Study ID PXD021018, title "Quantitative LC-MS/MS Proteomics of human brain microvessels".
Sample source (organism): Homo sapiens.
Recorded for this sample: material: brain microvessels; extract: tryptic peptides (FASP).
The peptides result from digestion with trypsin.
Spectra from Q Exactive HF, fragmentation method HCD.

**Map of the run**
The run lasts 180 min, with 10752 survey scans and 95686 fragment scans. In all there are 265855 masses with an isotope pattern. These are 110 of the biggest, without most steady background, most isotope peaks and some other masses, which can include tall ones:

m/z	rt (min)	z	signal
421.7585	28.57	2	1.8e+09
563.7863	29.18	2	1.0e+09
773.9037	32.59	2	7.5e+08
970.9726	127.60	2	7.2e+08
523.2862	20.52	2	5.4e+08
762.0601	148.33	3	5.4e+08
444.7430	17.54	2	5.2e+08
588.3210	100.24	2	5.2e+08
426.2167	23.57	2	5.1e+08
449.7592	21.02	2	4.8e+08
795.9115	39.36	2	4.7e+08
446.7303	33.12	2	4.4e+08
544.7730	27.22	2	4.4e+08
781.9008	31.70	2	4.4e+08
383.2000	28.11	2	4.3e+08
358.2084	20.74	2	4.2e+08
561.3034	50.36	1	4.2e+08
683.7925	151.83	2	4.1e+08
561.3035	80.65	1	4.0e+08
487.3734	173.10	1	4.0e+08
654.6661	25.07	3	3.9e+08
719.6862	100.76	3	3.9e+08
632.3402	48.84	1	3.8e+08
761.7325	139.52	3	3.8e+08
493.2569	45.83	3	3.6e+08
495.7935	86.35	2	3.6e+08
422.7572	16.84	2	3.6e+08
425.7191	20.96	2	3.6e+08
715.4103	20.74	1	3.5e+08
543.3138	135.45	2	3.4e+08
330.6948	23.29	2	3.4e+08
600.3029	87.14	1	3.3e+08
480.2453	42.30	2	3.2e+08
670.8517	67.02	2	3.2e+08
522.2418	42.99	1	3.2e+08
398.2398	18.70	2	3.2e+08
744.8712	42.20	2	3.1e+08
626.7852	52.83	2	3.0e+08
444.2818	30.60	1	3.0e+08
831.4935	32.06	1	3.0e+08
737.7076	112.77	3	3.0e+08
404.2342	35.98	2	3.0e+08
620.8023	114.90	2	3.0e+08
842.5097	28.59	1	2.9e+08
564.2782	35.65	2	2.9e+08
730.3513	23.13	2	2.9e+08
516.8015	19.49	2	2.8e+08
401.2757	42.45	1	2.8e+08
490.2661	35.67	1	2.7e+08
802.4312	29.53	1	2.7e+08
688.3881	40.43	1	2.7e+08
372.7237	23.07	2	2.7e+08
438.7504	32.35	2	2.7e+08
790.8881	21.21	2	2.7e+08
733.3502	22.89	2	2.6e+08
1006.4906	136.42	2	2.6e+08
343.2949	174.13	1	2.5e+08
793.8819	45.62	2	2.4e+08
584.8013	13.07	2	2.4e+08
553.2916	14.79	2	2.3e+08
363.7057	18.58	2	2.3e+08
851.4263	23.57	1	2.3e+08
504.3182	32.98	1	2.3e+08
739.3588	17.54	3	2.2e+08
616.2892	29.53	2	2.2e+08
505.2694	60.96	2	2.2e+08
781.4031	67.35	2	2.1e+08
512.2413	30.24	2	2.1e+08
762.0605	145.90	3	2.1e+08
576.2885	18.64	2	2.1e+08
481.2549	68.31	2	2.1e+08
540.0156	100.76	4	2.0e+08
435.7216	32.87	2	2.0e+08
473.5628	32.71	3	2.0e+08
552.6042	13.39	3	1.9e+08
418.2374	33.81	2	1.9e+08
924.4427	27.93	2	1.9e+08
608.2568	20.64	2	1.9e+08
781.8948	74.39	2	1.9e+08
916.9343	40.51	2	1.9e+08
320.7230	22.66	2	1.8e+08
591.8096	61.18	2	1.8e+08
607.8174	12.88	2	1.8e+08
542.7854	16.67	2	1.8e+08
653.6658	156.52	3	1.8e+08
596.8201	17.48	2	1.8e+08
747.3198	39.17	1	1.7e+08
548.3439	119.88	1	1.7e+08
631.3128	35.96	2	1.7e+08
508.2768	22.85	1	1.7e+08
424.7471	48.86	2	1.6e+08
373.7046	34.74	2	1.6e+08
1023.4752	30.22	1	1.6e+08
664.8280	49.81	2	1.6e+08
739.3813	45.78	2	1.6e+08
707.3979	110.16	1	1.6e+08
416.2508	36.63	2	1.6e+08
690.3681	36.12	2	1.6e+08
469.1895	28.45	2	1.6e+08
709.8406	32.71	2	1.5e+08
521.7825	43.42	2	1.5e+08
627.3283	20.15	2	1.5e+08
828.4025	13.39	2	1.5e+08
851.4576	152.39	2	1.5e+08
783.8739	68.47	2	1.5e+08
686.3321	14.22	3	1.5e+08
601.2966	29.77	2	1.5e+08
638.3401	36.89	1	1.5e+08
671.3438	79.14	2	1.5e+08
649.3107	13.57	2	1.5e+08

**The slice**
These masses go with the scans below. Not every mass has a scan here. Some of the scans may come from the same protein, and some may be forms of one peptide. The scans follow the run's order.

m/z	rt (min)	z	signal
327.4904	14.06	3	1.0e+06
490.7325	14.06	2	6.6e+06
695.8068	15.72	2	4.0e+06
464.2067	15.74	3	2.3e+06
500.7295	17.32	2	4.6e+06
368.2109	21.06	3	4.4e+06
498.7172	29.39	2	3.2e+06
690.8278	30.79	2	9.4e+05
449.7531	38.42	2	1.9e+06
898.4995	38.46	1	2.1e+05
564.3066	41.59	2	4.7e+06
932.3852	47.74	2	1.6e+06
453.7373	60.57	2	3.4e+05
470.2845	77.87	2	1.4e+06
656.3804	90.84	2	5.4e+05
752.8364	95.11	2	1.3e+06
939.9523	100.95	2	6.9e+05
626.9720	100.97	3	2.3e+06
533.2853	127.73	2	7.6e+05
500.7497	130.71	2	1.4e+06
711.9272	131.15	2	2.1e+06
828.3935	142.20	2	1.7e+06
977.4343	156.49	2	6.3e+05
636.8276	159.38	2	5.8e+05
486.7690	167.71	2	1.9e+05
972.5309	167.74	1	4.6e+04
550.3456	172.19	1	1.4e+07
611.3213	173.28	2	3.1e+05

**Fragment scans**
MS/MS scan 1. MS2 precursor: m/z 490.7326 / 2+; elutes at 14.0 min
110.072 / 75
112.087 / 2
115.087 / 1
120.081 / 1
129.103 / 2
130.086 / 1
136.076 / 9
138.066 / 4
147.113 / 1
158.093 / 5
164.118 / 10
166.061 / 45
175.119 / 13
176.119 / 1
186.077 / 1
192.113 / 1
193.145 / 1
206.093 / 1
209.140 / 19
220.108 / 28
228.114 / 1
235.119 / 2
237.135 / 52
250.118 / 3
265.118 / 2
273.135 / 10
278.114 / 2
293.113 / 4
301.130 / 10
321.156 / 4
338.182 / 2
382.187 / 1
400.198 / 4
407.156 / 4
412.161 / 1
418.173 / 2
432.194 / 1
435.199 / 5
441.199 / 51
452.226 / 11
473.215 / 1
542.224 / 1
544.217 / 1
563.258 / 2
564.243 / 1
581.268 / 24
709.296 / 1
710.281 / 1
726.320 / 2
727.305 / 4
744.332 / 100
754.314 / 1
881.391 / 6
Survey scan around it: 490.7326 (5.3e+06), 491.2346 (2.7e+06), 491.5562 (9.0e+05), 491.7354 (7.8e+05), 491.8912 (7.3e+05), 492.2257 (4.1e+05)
Peptide call: VHYENYR - very high, 99%
Protein: Septin-7 (SEPTIN7, Q16181) (or a close relative)
Explained peaks: 175.119 is y1 | 338.182 is y2 | 452.226 is y3 | 581.268 is y4 | 744.332 is y5 | 881.391 is y6 | 441.199 is y6++ | 237.135 is b2 | 400.198 is b3 | 158.093 is y1-NH3 | 321.156 is y2-NH3 | 435.199 is y3-NH3 | 563.258 is y4-H2O | 564.243 is y4-NH3 | 726.320 is y5-H2O | 727.305 is y5-NH3 | 432.194 is y6-H2O++ | 382.187 is b3-H2O | 209.140 is a2 | 250.118 is int(NY-CO) | 265.118 is int(YE-CO) | 273.135 is int(HY-CO) | 278.114 is int(NY) | 293.113 is int(YE) | 301.130 is int(HY) | 407.156 is int(YEN) | 544.217 is int(HYEN) | 110.072 is H immonium | 112.087 is R-NH3 immonium | 136.076 is Y immonium

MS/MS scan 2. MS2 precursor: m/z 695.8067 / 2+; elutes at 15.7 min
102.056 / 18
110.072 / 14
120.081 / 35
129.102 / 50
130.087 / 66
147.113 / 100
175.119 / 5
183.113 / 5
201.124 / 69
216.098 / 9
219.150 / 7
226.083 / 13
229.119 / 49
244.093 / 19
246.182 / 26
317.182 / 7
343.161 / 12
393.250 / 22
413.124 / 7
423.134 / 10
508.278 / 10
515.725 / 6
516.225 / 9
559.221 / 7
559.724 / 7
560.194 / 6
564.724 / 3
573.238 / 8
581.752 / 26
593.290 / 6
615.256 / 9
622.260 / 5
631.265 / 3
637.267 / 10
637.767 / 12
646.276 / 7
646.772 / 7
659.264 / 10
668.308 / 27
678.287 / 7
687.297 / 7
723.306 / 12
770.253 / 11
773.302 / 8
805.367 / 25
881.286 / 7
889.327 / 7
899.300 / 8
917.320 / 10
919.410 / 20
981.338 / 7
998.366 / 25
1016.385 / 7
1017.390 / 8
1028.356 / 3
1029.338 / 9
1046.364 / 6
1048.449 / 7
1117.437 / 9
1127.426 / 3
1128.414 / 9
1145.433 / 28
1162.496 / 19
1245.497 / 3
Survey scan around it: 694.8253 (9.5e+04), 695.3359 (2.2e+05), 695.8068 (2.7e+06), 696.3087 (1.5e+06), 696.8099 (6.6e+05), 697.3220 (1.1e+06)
Peptide call: VENENHC(cam)DFVK - very high, 99%
Protein: Septin-11 (SEPTIN11, Q9NVA2) (or a close relative)
Explained peaks: 147.113 is y1 | 246.182 is y2 | 393.250 is y3 | 508.278 is y4 | 668.308 is y5 | 805.367 is y6 | 919.410 is y7 | 1048.449 is y8 | 1162.496 is y9 | 581.752 is y9++ | 646.276 is y10++ | 229.119 is b2 | 343.161 is b3 | 723.306 is b6 | 998.366 is b8 | 1145.433 is b9 | 129.102 is y1-H2O | 130.087 is y1-NH3 | 515.725 is y8-H2O++ | 573.238 is y9-NH3++ | 637.267 is y10-H2O++ | 981.338 is b8-NH3 | 1127.426 is b9-H2O | 1128.414 is b9-NH3 | 201.124 is a2 | 1117.437 is a9 | 687.297 is parent-NH3++ | 216.098 is int(EN-CO) | 226.083 is int(EN-H2O) | 244.093 is int(EN) | 413.124 is int(HC(cam)D) | 423.134 is int(C(cam)DF) | 560.194 is int(HC(cam)DF) | 102.056 is E immonium | 110.072 is H immonium | 120.081 is F immonium | 637.767 is y10-H2O++ isotope | 646.772 is y10++ isotope

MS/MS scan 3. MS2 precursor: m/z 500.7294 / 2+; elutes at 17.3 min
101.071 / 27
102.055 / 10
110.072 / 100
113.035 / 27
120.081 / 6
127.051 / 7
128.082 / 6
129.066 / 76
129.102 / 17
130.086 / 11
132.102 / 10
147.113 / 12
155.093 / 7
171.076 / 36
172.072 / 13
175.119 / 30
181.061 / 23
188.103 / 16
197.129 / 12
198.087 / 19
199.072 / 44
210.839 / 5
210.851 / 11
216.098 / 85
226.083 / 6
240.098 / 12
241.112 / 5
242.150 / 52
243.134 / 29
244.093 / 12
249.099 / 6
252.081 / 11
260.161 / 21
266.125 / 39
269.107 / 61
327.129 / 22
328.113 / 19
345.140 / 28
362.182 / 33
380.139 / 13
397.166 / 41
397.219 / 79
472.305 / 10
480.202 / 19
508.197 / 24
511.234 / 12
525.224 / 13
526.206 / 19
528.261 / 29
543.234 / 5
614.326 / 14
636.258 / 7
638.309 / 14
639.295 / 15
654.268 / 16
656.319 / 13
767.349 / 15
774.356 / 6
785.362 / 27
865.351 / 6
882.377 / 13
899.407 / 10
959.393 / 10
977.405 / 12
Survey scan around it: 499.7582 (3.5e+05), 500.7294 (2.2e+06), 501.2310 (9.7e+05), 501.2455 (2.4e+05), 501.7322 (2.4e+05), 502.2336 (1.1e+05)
Peptide call: TNEQMHQL - very high, 99%
Protein: Annexin A6 (ANXA6, P08133)
Explained peaks: 132.102 is y1 | 260.161 is y2 | 397.219 is y3 | 528.261 is y4 | 656.319 is y5 | 785.362 is y6 | 899.407 is y7 | 216.098 is b2 | 345.140 is b3 | 242.150 is y2-H2O | 243.134 is y2-NH3 | 511.234 is y4-NH3 | 639.295 is y5-NH3 | 767.349 is y6-H2O | 882.377 is y7-NH3 | 198.087 is b2-H2O | 199.072 is b2-NH3 | 327.129 is b3-H2O | 328.113 is b3-NH3 | 188.103 is a2 | 226.083 is int(NE-H2O) | 241.112 is int(MH-CO) | 244.093 is int(NE) | 266.125 is int(HQ) | 269.107 is int(MH) | 397.166 is int(QMH) | 525.224 is int(QMHQ) | 526.206 is int(EQMH) | 101.071 is Q immonium | 102.055 is E immonium | 110.072 is H immonium

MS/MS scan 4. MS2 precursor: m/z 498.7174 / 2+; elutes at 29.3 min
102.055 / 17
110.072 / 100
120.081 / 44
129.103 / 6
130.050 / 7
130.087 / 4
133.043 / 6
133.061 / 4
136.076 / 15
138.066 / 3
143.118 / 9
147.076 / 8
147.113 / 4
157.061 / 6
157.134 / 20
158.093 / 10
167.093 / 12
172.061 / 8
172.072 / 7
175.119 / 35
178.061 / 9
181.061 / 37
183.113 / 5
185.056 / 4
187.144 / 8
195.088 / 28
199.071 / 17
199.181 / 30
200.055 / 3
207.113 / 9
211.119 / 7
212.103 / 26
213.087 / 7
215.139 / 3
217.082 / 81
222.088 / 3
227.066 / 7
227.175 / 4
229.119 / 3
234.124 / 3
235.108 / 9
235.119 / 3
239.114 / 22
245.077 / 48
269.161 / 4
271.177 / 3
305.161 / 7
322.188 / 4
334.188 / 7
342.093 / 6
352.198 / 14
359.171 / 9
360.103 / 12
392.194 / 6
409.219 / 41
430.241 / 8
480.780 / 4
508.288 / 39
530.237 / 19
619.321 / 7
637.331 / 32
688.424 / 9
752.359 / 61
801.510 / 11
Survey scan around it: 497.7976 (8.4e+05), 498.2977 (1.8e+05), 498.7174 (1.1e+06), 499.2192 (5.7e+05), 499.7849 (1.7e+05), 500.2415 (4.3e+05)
Peptide call: DEDEVSFR - very high, 99%
Protein: Isoform 2 of Nebulette (NEBL, O76041-2) (or a close relative)
Explained peaks: 175.119 is y1 | 322.188 is y2 | 409.219 is y3 | 508.288 is y4 | 637.331 is y5 | 752.359 is y6 | 245.077 is b2 | 360.103 is b3 | 158.093 is y1-NH3 | 305.161 is y2-NH3 | 392.194 is y3-NH3 | 619.321 is y5-H2O | 227.066 is b2-H2O | 342.093 is b3-H2O | 217.082 is a2 | 207.113 is int(SF-CO) | 229.119 is int(EV) | 235.108 is int(SF) | 102.055 is E immonium | 120.081 is F immonium

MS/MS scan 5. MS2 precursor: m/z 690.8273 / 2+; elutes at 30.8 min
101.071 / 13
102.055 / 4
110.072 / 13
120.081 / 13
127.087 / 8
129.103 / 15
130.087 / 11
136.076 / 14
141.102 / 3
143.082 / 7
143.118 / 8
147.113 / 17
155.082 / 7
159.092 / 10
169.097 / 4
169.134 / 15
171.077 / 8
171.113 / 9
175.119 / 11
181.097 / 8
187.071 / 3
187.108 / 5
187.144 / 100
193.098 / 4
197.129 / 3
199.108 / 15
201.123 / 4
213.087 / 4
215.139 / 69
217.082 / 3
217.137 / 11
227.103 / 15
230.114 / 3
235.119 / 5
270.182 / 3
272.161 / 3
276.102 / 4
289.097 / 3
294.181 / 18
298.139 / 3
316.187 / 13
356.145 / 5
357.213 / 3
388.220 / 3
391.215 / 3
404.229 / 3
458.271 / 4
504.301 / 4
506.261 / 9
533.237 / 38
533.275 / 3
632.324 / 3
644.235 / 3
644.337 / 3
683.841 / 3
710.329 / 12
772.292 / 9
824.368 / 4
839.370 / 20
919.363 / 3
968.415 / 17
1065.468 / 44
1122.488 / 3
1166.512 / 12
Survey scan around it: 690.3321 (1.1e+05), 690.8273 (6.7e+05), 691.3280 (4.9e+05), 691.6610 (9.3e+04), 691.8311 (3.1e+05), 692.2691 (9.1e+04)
Peptide call: TLTPEEC(cam)QQFK - very high, 99%
Protein: Septin-7 (SEPTIN7, Q16181)
Explained peaks: 147.113 is y1 | 294.181 is y2 | 710.329 is y5 | 839.370 is y6 | 968.415 is y7 | 1065.468 is y8 | 533.237 is y8++ | 1166.512 is y9 | 215.139 is b2 | 316.187 is b3 | 129.103 is y1-H2O | 130.087 is y1-NH3 | 404.229 is y3-H2O | 533.275 is y4-NH3 | 197.129 is b2-H2O | 187.144 is a2 | 171.113 is int(TP-CO) | 181.097 is int(TP-H2O) | 199.108 is int(TP) | 227.103 is int(PE) | 289.097 is int(C(cam)Q) | 356.145 is int(PEE) | 644.235 is int(PEEC(cam)Q) | 772.292 is int(PEEC(cam)QQ) | 101.071 is Q immonium | 102.055 is E immonium | 120.081 is F immonium

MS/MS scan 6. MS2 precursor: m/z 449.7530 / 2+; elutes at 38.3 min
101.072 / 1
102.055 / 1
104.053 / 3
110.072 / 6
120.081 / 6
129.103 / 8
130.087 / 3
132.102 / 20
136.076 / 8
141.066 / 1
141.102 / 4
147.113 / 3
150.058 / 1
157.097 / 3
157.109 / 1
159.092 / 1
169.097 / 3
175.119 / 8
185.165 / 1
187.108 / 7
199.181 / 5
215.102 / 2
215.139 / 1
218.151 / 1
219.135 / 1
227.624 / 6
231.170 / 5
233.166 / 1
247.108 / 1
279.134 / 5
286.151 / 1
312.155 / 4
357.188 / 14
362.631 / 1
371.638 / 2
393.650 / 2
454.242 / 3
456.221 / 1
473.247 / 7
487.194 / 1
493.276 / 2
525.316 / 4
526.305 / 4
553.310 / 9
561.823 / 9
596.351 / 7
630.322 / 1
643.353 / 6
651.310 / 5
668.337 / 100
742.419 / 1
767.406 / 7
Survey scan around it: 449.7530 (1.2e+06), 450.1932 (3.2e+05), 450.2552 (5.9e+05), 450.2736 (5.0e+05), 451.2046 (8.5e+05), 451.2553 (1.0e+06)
Peptide call: REAPVDVL - very high, 99%
Protein: Voltage-gated monoatomic cation channel TMEM109 (TMEM109, Q9BVC6)
Explained peaks: 132.102 is y1 | 231.170 is y2 | 286.151 is b2 | 357.188 is b3 | 454.242 is b4 | 227.624 is b4++ | 553.310 is b5 | 668.337 is b6 | 767.406 is b7 | 651.310 is b6-NH3 | 525.316 is a5 | 141.102 is int(AP-CO) | 169.097 is int(AP) | 187.108 is int(VD-CO) | 215.102 is int(VD) | 312.155 is int(PVD) | 102.055 is E immonium

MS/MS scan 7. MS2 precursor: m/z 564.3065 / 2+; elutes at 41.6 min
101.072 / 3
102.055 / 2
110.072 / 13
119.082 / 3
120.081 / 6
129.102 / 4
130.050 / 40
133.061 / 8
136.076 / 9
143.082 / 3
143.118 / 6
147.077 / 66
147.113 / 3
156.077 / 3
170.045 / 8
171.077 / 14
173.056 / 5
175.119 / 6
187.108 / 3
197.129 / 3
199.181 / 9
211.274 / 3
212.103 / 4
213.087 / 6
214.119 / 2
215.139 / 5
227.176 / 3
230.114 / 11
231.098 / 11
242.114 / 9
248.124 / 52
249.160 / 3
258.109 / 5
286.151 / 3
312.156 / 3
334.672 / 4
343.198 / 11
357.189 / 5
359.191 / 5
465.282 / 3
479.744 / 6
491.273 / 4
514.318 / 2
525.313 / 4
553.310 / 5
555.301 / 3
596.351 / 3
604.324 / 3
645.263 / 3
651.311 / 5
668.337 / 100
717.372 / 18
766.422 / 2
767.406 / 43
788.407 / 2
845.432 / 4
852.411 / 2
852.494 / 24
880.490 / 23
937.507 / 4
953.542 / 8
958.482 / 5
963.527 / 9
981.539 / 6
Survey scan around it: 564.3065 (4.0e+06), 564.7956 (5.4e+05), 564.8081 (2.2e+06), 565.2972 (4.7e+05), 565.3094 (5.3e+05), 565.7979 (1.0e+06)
Against scan 6, the neutral mass is about 229.11 Da heavier. Recurring here: that scan's b2, b3, b5, b6 and b7.
Peptide call: REAPVDVLTQ - very high, 99%
Protein: Voltage-gated monoatomic cation channel TMEM109 (TMEM109, Q9BVC6)
Explained peaks: 147.077 is y1 | 248.124 is y2 | 286.151 is b2 | 357.189 is b3 | 553.310 is b5 | 668.337 is b6 | 334.672 is b6++ | 767.406 is b7 | 880.490 is b8 | 981.539 is b9 | 491.273 is b9++ | 130.050 is y1-NH3 | 230.114 is y2-H2O | 231.098 is y2-NH3 | 343.198 is y3-H2O | 651.311 is b6-NH3 | 963.527 is b9-H2O | 525.313 is a5 | 852.494 is a8 | 953.542 is a9 | 555.301 is parent-H2O++ | 197.129 is int(PV) | 215.139 is int(LT) | 312.156 is int(PVD) | 101.072 is Q immonium | 102.055 is E immonium

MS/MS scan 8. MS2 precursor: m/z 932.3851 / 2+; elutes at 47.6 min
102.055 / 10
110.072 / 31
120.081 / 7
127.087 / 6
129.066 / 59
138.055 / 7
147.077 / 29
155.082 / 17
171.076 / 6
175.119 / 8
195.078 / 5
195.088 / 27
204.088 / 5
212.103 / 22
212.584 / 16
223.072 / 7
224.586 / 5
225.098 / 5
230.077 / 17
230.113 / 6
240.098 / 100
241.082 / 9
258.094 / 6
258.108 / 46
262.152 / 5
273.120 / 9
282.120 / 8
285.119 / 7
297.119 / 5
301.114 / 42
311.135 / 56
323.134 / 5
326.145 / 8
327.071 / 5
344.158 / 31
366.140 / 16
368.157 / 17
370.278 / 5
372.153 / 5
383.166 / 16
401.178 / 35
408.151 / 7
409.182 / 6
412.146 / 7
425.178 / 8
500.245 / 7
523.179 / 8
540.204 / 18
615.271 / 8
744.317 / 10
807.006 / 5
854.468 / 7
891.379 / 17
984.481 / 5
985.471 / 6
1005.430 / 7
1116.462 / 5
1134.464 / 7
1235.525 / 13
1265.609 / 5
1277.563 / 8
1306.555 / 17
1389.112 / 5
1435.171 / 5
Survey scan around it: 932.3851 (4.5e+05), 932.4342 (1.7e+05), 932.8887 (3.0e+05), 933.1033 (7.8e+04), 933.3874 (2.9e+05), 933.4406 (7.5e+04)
Peptide call: EQAGGDATENFEDVGHST - very high, 99%
Protein: Cytochrome b5 (CYB5A, P00167)
Explained peaks: 344.158 is y3 | 401.178 is y4 | 500.245 is y5 | 615.271 is y6 | 744.317 is y7 | 891.379 is y8 | 1005.430 is y9 | 1134.464 is y10 | 1235.525 is y11 | 1306.555 is y12 | 258.108 is b2 | 326.145 is y3-H2O | 383.166 is y4-H2O | 1116.462 is y10-H2O | 240.098 is b2-H2O | 241.082 is b2-NH3 | 311.135 is b3-H2O | 368.157 is b4-H2O | 425.178 is b5-H2O | 540.204 is b6-H2O | 102.055 is a1 | 230.113 is a2 | 129.066 is int(AG) | 195.088 is int(GH) | 225.098 is int(HS) | 230.077 is int(GGD) | 282.120 is int(GHS) | 301.114 is int(AGGD) | 409.182 is int(DVGH) | 110.072 is H immonium | 120.081 is F immonium

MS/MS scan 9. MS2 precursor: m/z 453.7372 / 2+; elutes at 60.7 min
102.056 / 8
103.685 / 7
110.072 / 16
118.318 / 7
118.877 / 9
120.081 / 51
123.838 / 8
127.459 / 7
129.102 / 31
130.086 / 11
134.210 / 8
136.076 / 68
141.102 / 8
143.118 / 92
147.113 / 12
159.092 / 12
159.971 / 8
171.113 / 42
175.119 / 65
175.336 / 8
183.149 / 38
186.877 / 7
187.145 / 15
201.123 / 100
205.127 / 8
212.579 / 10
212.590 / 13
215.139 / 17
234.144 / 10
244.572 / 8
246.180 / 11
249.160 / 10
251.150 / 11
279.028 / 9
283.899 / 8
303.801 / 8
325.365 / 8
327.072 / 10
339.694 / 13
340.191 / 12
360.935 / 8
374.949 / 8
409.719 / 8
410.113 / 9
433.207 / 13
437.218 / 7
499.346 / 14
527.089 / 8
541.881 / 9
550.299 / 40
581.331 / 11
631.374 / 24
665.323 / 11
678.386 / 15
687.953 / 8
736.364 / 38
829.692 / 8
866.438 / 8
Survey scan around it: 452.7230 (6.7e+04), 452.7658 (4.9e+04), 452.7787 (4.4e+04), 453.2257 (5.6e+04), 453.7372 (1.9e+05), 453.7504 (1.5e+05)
Peptide call: AVADIFDR - very high, 99%
Protein: Microtubule-actin cross-linking factor 1, isoforms 1/2/3/4/5 (MACF1, Q9UPN3) (or a close relative)
Explained peaks: 175.119 is y1 | 437.218 is y3 | 550.299 is y4 | 665.323 is y5 | 736.364 is y6 | 171.113 is b2 | 143.118 is a2 | 120.081 is F immonium

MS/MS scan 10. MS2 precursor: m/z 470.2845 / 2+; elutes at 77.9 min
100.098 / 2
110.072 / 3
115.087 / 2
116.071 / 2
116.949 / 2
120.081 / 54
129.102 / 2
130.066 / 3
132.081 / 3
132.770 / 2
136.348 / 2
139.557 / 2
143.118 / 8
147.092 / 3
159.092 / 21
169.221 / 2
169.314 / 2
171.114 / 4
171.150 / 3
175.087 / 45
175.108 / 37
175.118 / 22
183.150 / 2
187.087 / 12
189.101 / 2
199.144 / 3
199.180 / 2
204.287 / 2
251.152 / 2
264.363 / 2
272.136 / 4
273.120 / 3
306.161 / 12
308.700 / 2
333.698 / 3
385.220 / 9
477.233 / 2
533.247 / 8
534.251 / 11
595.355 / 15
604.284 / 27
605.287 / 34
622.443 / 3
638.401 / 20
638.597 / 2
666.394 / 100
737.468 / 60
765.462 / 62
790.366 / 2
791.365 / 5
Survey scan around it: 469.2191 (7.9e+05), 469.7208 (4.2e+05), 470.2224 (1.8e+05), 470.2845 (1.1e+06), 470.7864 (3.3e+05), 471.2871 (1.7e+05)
Peptide call: DRLPLAVVG - high, 95%
Protein: Septin-7 (SEPTIN7, Q16181)
Explained peaks: 175.108 is y2 | 272.136 is b2 | 385.220 is b3 | 595.355 is b5 | 666.394 is b6 | 333.698 is b6++ | 765.462 is b7 | 638.401 is a6 | 737.468 is a7

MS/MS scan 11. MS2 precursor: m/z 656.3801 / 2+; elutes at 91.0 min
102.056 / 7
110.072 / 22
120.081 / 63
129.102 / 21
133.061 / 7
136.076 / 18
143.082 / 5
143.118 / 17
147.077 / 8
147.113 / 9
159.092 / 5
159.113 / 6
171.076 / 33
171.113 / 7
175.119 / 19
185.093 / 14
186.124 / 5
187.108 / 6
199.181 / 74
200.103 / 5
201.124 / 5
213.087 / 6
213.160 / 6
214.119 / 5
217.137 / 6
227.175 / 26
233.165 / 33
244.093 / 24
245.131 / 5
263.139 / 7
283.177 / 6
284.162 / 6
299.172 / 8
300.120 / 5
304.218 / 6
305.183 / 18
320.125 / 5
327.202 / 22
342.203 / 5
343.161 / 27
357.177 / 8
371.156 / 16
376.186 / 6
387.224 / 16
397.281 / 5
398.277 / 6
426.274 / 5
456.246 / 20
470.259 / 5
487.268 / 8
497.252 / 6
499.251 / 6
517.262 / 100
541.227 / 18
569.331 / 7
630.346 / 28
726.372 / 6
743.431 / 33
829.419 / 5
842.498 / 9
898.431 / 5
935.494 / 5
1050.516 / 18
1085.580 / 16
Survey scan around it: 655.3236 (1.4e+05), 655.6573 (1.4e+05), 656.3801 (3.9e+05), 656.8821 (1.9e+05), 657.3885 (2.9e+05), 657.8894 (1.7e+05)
Peptide call: LIDQVLIPDSAK - very high, 99%
Protein: Periostin (POSTN, Q15063)
Explained peaks: 147.113 is y1 | 305.183 is y3 | 517.262 is y5 | 630.346 is y6 | 743.431 is y7 | 842.498 is y8 | 1085.580 is y10 | 227.175 is b2 | 342.203 is b3 | 470.259 is b4 | 569.331 is b5 | 129.102 is y1-H2O | 201.124 is y2-NH3 | 499.251 is y5-H2O | 199.181 is a2 | 300.120 is int(PDS) | 343.161 is int(DQV) | 357.177 is int(IDQ) | 371.156 is int(PDSA) | 456.246 is int(IDQV)

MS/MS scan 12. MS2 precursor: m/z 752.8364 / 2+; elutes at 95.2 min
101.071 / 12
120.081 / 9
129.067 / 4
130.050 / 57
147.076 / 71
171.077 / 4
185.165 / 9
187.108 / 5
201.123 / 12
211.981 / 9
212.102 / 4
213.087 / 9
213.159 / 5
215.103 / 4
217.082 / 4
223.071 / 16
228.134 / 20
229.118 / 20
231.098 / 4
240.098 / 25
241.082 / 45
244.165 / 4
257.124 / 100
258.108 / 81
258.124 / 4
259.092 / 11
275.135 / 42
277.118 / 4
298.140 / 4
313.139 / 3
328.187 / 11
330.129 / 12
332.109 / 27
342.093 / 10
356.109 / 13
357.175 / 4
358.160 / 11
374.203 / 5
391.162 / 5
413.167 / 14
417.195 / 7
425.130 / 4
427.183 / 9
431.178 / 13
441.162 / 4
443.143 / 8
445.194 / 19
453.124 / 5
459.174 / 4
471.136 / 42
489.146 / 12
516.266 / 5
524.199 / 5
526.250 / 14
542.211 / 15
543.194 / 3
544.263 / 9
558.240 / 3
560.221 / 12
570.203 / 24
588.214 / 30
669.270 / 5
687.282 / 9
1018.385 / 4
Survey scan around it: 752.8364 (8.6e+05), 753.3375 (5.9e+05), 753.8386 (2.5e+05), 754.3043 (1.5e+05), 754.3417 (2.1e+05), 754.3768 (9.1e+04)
Peptide call: EEDDVVSEDLVQQ - very high, 99%
Protein: Annexin A6 (ANXA6, P08133)
Explained peaks: 147.076 is y1 | 275.135 is y2 | 374.203 is y3 | 259.092 is b2 | 489.146 is b4 | 588.214 is b5 | 687.282 is b6 | 1018.385 is b9 | 129.067 is y1-H2O | 130.050 is y1-NH3 | 257.124 is y2-H2O | 258.108 is y2-NH3 | 357.175 is y3-NH3 | 241.082 is b2-H2O | 356.109 is b3-H2O | 471.136 is b4-H2O | 570.203 is b5-H2O | 669.270 is b6-H2O | 231.098 is a2 | 560.221 is a5 | 185.165 is int(LV-CO) | 187.108 is int(VS) | 201.123 is int(DL-CO) | 213.159 is int(LV) | 215.103 is int(DV) | 217.082 is int(SE) | 228.134 is int(VQ) | 229.118 is int(DL) | 328.187 is int(DLV) | 330.129 is int(DDV) | 332.109 is int(SED) | 358.160 is int(EDL) | 431.178 is int(VSED) | 445.194 is int(SEDL) | 459.174 is int(EDDV) | 101.071 is Q immonium

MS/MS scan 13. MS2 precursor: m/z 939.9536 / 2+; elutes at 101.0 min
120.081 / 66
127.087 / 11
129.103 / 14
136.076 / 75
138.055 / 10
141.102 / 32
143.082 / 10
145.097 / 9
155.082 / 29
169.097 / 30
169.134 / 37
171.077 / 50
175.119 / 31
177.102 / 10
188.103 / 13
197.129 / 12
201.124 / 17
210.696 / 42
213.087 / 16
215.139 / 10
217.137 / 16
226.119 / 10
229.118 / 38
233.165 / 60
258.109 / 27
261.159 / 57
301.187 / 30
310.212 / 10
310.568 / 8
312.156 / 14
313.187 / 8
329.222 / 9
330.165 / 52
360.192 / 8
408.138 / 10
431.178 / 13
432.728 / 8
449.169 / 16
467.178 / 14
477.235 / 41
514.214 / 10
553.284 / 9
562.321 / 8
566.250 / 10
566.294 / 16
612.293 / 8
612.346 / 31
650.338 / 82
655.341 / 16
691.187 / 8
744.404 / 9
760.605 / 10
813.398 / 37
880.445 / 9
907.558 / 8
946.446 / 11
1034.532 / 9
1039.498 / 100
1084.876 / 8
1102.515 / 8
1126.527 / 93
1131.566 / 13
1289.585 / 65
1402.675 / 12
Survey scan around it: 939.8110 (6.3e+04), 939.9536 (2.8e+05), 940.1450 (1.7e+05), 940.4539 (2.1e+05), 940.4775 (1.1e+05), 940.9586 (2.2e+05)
Peptide call: FLTDLYSPEYPGPSHR - very high, 99%
Protein: Septin-7 (SEPTIN7, Q16181)
Explained peaks: 175.119 is y1 | 553.284 is y5 | 650.338 is y6 | 813.398 is y7 | 1039.498 is y9 | 1126.527 is y10 | 1289.585 is y11 | 1402.675 is y12 | 261.159 is b2 | 477.235 is b4 | 233.165 is a2 | 127.087 is int(PG-CO) | 155.082 is int(PG) | 197.129 is int(LT-H2O) | 201.124 is int(DL-CO) | 215.139 is int(LT) | 229.118 is int(DL) | 312.156 is int(LTD-H2O) | 330.165 is int(LTD) | 120.081 is F immonium | 136.076 is Y immonium

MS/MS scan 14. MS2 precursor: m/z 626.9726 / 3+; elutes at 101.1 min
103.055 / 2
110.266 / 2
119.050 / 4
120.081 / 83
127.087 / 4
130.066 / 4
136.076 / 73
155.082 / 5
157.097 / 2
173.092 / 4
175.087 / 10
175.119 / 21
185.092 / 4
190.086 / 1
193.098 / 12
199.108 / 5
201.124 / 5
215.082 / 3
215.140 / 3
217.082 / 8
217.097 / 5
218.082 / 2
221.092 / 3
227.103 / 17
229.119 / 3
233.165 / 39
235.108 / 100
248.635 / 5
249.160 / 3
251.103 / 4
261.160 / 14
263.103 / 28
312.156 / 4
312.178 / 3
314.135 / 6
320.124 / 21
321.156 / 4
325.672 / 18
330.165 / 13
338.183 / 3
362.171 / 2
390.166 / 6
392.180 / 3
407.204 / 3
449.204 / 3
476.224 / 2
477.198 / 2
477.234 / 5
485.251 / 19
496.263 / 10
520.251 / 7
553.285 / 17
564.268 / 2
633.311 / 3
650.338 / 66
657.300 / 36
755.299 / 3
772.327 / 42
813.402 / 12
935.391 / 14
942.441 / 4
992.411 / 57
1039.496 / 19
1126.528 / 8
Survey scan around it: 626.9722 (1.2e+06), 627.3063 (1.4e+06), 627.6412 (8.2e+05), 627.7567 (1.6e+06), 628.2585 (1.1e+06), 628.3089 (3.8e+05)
Same neutral mass as scan 13, in a different charge state and at about the same time. Shared peaks include scan 13's b2, b4, y1, y5, y6, y7, y9 and y10.
Peptide call: FLTDLYSPEYPGPSHR - very high, 99%
Protein: Septin-7 (SEPTIN7, Q16181)
Explained peaks: 175.119 is y1 | 312.178 is y2 | 496.263 is y4 | 248.635 is y4++ | 553.285 is y5 | 650.338 is y6 | 325.672 is y6++ | 813.402 is y7 | 407.204 is y7++ | 942.441 is y8 | 1039.496 is y9 | 520.251 is y9++ | 1126.528 is y10 | 261.160 is b2 | 477.234 is b4 | 633.311 is y6-NH3 | 233.165 is a2 | 127.087 is int(PG-CO) | 155.082 is int(PG) | 157.097 is int(SP-CO) | 185.092 is int(SP) | 199.108 is int(PE-CO) | 201.124 is int(DL-CO) | 215.140 is int(LT) | 217.082 is int(TD) | 227.103 is int(PE) | 229.119 is int(DL) | 251.103 is int(YS) | 312.156 is int(LTD-H2O) | 314.135 is int(SPE) | 330.165 is int(LTD) | 390.166 is int(PEY) | 392.180 is int(DLY) | 476.224 is int(PGPSH) | 477.198 is int(YSPE) | 120.081 is F immonium | 136.076 is Y immonium

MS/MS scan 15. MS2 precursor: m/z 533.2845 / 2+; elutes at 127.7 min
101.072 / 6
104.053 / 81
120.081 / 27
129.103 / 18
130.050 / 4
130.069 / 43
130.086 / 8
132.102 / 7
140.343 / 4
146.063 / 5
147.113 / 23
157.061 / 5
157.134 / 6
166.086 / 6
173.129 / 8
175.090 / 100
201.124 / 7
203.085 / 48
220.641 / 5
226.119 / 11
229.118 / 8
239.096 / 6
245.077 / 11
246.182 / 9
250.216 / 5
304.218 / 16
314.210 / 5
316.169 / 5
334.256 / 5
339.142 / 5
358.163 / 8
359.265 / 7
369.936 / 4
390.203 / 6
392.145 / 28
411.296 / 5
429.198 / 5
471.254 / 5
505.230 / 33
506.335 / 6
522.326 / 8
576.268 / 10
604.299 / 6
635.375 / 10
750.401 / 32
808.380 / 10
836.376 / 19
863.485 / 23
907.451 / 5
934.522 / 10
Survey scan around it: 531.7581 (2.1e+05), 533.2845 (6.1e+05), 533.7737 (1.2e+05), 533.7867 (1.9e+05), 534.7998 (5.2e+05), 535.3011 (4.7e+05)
Peptide call: MALDEFLVK - very high, 99%
Protein: Microtubule-actin cross-linking factor 1, isoforms 1/2/3/4/5 (MACF1, Q9UPN3) (or a close relative)
Explained peaks: 147.113 is y1 | 246.182 is y2 | 359.265 is y3 | 506.335 is y4 | 635.375 is y5 | 750.401 is y6 | 863.485 is y7 | 934.522 is y8 | 203.085 is b2 | 316.169 is b3 | 129.103 is y1-H2O | 130.086 is y1-NH3 | 175.090 is a2 | 201.124 is int(LD-CO) | 229.118 is int(LD) | 245.077 is int(DE) | 358.163 is int(LDE) | 390.203 is int(EFL) | 392.145 is int(DEF) | 429.198 is int(ALDE) | 505.230 is int(LDEF) | 104.053 is M immonium | 120.081 is F immonium

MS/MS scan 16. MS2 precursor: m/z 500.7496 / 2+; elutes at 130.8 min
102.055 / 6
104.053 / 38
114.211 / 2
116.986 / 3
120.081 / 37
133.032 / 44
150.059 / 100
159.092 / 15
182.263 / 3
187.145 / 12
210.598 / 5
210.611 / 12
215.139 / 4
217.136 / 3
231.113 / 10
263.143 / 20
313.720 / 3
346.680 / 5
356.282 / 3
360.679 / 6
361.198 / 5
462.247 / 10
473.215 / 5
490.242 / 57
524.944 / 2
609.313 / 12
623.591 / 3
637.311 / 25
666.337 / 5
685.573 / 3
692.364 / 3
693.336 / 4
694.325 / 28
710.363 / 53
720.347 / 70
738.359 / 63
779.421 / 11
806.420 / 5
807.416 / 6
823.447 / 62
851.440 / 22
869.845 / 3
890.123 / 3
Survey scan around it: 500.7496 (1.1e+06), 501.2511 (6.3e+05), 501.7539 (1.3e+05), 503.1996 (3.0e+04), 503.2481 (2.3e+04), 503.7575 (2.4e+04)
Peptide call: RGFEFTLM - very high, 99%
Protein: Septin-7 (SEPTIN7, Q16181)
Explained peaks: 150.059 is y1 | 263.143 is y2 | 361.198 is b3 | 490.242 is b4 | 637.311 is b5 | 738.359 is b6 | 851.440 is b7 | 473.215 is b4-NH3 | 720.347 is b6-H2O | 360.679 is b6-H2O++ | 462.247 is a4 | 609.313 is a5 | 710.363 is a6 | 823.447 is a7 | 187.145 is int(TL-CO) | 215.139 is int(TL) | 102.055 is E immonium | 104.053 is M immonium | 120.081 is F immonium

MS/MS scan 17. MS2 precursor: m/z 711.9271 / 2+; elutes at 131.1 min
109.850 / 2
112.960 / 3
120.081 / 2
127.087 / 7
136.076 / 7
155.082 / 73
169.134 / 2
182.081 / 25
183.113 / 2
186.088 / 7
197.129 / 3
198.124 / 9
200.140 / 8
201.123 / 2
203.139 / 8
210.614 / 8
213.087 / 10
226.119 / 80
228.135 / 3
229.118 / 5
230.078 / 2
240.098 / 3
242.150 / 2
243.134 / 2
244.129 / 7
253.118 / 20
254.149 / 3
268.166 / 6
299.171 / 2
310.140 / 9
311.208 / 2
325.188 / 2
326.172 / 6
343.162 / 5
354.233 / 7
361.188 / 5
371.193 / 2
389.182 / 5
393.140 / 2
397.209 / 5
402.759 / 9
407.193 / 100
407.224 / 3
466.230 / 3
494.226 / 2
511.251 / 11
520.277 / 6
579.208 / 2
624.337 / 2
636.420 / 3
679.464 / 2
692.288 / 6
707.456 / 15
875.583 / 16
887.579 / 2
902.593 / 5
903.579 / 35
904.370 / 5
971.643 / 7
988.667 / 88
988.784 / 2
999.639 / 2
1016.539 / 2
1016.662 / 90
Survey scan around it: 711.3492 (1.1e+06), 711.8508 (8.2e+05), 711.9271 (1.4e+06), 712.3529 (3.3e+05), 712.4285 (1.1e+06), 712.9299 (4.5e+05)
Peptide call: RPGIIVAPVLPGAY - very high, 99%
Protein: Isoform 2 of Nebulette (NEBL, O76041-2)
Explained peaks: 182.081 is y1 | 253.118 is y2 | 310.140 is y3 | 407.193 is y4 | 520.277 is y5 | 636.420 is b6 | 707.456 is b7 | 354.233 is b7++ | 402.759 is b8++ | 903.579 is b9 | 1016.662 is b10 | 389.182 is y4-H2O | 999.639 is b10-NH3 | 679.464 is a7 | 875.583 is a9 | 988.667 is a10 | 127.087 is int(PG-CO) | 155.082 is int(PG) | 169.134 is int(PV-CO) | 197.129 is int(PV) | 226.119 is int(PGA) | 268.166 is int(PGI) | 136.076 is Y immonium

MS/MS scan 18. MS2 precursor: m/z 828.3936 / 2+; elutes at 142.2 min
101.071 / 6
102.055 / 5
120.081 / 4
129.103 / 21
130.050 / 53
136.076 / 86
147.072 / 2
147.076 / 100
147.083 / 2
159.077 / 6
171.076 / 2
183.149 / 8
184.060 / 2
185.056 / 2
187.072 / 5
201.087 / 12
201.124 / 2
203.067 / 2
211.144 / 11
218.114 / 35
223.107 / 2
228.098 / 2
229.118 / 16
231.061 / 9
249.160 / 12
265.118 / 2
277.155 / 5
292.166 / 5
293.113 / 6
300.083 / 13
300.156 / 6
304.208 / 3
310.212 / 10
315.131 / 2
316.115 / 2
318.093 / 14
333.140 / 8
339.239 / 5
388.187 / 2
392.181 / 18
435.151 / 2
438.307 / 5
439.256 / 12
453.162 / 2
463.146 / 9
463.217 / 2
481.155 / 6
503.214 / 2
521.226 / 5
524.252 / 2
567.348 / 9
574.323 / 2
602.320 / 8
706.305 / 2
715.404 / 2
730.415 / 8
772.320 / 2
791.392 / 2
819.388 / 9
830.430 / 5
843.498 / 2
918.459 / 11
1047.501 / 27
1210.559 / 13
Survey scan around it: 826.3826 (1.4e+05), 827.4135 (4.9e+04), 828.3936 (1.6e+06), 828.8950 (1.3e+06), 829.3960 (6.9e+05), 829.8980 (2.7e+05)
Peptide call: DDSYKPIVEYIDAQ - very high, 99%
Protein: Septin-11 (SEPTIN11, Q9NVA2)
Explained peaks: 147.076 is y1 | 218.114 is y2 | 333.140 is y3 | 231.061 is b2 | 318.093 is b3 | 481.155 is b4 | 706.305 is b6 | 819.388 is b7 | 918.459 is b8 | 1047.501 is b9 | 524.252 is b9++ | 1210.559 is b10 | 130.050 is y1-NH3 | 201.087 is y2-NH3 | 315.131 is y3-H2O | 316.115 is y3-NH3 | 300.083 is b3-H2O | 463.146 is b4-H2O | 203.067 is a2 | 453.162 is a4 | 791.392 is a7 | 159.077 is int(DA-CO) | 183.149 is int(PI-CO) | 187.072 is int(DA) | 201.124 is int(VE-CO) | 211.144 is int(PI) | 229.118 is int(VE) | 249.160 is int(YI-CO) | 265.118 is int(EY-CO) | 277.155 is int(YI) | 292.166 is int(YK) | 293.113 is int(EY) | 300.156 is int(IDA) | 310.212 is int(PIV) | 339.239 is int(KPI) | 392.181 is int(VEY) | 438.307 is int(KPIV) | 439.256 is int(PIVE) | 463.217 is int(YIDA) | 521.226 is int(EYID) | 602.320 is int(PIVEY) | 715.404 is int(PIVEYI) | 101.071 is Q immonium | 102.055 is E immonium | 136.076 is Y immonium

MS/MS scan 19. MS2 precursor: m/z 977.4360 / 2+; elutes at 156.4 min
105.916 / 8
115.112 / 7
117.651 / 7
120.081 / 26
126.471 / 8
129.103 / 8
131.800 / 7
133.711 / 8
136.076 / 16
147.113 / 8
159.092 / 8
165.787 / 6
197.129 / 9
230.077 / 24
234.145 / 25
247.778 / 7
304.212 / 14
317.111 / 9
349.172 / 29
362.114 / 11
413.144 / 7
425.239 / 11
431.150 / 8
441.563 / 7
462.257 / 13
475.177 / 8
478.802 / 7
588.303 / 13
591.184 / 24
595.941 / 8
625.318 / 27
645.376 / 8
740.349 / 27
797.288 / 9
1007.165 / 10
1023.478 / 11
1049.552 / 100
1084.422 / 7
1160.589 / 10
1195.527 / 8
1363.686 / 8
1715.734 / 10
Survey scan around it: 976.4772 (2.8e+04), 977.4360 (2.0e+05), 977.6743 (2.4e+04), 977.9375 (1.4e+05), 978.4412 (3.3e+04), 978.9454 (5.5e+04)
Peptide call: DNSNC(cam)WQPVIDYIDSK - very high, 99%
Protein: Septin-7 (SEPTIN7, Q16181)
Explained peaks: 147.113 is y1 | 234.145 is y2 | 349.172 is y3 | 462.257 is y4 | 625.318 is y5 | 740.349 is y6 | 1049.552 is y9 | 1363.686 is y11 | 230.077 is b2 | 317.111 is b3 | 431.150 is b4 | 591.184 is b5 | 129.103 is y1-H2O | 1160.589 is y10-NH3 | 413.144 is b4-H2O | 1084.422 is b9-NH3 | 197.129 is int(PV) | 362.114 is int(SNC(cam)) | 425.239 is int(PVID) | 475.177 is int(C(cam)WQ) | 588.303 is int(PVIDY) | 136.076 is Y immonium | 159.092 is W immonium

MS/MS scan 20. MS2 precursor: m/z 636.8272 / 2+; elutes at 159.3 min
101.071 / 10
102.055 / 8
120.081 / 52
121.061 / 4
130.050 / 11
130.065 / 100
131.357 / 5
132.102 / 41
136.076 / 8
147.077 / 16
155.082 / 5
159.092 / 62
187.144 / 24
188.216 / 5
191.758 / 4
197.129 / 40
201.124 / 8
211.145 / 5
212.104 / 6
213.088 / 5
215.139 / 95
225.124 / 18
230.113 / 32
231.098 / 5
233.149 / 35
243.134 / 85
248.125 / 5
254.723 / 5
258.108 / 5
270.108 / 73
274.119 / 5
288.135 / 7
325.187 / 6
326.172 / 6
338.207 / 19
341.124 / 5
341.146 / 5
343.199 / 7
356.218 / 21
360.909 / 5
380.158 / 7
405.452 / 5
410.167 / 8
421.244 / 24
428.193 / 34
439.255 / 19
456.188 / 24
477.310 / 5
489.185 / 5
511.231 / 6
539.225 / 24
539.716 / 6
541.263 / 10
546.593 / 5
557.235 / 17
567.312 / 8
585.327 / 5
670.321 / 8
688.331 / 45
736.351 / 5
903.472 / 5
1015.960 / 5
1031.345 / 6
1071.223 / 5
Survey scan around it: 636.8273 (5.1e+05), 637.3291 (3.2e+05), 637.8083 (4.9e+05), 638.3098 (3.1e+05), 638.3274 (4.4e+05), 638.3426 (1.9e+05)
Peptide call: ELLTQPGDWTL - very high, 99%
Protein: Periostin (POSTN, Q15063)
Explained peaks: 132.102 is y1 | 233.149 is y2 | 688.331 is y6 | 243.134 is b2 | 356.218 is b3 | 585.327 is b5 | 670.321 is y6-H2O | 225.124 is b2-H2O | 338.207 is b3-H2O | 439.255 is b4-H2O | 567.312 is b5-H2O | 102.055 is a1 | 215.139 is a2 | 155.082 is int(PG) | 212.104 is int(TQ-H2O) | 230.113 is int(TQ) | 270.108 is int(PGD) | 288.135 is int(WT) | 325.187 is int(LTQ-H2O) | 343.199 is int(LTQ) | 456.188 is int(PGDW) | 557.235 is int(PGDWT) | 101.071 is Q immonium | 159.092 is W immonium

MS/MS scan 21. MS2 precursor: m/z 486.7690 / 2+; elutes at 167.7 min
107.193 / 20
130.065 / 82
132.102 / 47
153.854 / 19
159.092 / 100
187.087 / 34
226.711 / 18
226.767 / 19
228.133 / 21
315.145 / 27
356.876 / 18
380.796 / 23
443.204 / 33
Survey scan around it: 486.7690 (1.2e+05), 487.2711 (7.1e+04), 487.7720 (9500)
Peptide call: WQQVWLL - high, 90%
Protein: Microtubule-actin cross-linking factor 1, isoforms 1/2/3/4/5 (MACF1, Q9UPN3) (or a close relative)
Explained peaks: 132.102 is y1 | 315.145 is b2 | 443.204 is b3 | 228.133 is int(QV) | 159.092 is W immonium

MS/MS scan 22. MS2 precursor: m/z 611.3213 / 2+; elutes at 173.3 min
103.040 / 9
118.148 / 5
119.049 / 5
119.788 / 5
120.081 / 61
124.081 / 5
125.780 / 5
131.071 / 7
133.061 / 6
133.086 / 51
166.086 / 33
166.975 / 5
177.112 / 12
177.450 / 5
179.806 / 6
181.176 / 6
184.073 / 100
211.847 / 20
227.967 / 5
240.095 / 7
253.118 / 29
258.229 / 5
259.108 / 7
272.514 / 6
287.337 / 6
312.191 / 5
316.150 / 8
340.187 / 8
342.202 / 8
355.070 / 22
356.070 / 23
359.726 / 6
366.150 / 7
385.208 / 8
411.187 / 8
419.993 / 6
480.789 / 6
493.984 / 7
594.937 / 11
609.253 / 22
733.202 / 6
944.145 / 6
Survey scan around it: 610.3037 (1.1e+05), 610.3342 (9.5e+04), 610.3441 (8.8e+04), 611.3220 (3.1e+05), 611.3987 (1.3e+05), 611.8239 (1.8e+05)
Peptide call: EVLATPSLSASF - moderate, 70%
Protein: Dysferlin (DYSF, O75923), if the peptide is right
Explained peaks: 166.086 is y1 | 253.118 is y2 | 411.187 is y4 | 342.202 is b3 | 385.208 is int(PSLS) | 120.081 is F immonium

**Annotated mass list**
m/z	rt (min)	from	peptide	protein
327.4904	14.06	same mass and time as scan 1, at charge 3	VHYENYR	SEPTIN7 (or a close relative)
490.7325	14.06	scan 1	VHYENYR	SEPTIN7 (or a close relative)
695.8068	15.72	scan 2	VENENHC(cam)DFVK	SEPTIN11 (or a close relative)
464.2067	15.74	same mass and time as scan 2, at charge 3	VENENHC(cam)DFVK	SEPTIN11 (or a close relative)
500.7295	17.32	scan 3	TNEQMHQL	ANXA6
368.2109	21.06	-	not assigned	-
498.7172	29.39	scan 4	DEDEVSFR	NEBL (or a close relative)
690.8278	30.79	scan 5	TLTPEEC(cam)QQFK	SEPTIN7
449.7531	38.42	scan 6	REAPVDVL	TMEM109
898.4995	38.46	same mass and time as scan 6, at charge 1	REAPVDVL	TMEM109
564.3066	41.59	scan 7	REAPVDVLTQ	TMEM109
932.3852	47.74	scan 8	EQAGGDATENFEDVGHST	CYB5A
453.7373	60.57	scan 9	AVADIFDR	MACF1 (or a close relative)
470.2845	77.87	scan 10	DRLPLAVVG	SEPTIN7
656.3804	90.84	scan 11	LIDQVLIPDSAK	POSTN
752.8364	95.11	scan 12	EEDDVVSEDLVQQ	ANXA6
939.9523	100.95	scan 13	FLTDLYSPEYPGPSHR	SEPTIN7
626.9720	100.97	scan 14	FLTDLYSPEYPGPSHR	SEPTIN7
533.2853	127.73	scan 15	MALDEFLVK	MACF1 (or a close relative)
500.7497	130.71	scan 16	RGFEFTLM	SEPTIN7
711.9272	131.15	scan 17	RPGIIVAPVLPGAY	NEBL
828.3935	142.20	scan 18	DDSYKPIVEYIDAQ	SEPTIN11
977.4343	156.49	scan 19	DNSNC(cam)WQPVIDYIDSK	SEPTIN7
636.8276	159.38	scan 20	ELLTQPGDWTL	POSTN
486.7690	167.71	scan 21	WQQVWLL	MACF1 (or a close relative)
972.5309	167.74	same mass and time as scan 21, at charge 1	WQQVWLL	MACF1 (or a close relative)
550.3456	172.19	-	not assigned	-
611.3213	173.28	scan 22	EVLATPSLSASF (uncertain)	DYSF, if the peptide is right

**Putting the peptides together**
- Scans 1, 5, 10, 13, 14, 16 and 19: 6 peptides of Septin-7 (SEPTIN7, Q16181). These scans cover residues 47-54, 71-86, 122-137, 198-208, 242-250 and 304-310 of its 437 residues. 1 of the peptides could also come from a close relative.
- Scans 2 and 18: 2 peptides of Septin-11 (SEPTIN11, Q9NVA2). These scans cover residues 111-124 and 262-272 of its 429 residues. 1 of the peptides could also come from a close relative.
- Scans 3 and 12: 2 peptides of Annexin A6 (ANXA6, P08133). These scans cover residues 123-130 and 167-179 of its 673 residues.
- Scans 4 and 17: 2 peptides of Isoform 2 of Nebulette (NEBL, O76041-2). These scans cover residues 171-184 and 225-232 of its 270 residues. 1 of the peptides could also come from a close relative.
- Scans 6 and 7: 2 peptides of Voltage-gated monoatomic cation channel TMEM109 (TMEM109, Q9BVC6). These scans cover residues 47-56 of its 243 residues.
- Scans 9, 15 and 21: 3 peptides of Microtubule-actin cross-linking factor 1, isoforms 1/2/3/4/5 (MACF1, Q9UPN3). These scans cover residues 6996-7002, 7084-7091 and 7176-7184 of its 7388 residues. Each could also come from a close relative.
- Scans 11 and 20: 2 peptides of Periostin (POSTN, Q15063). These scans cover residues 360-371 and 523-533 of its 836 residues.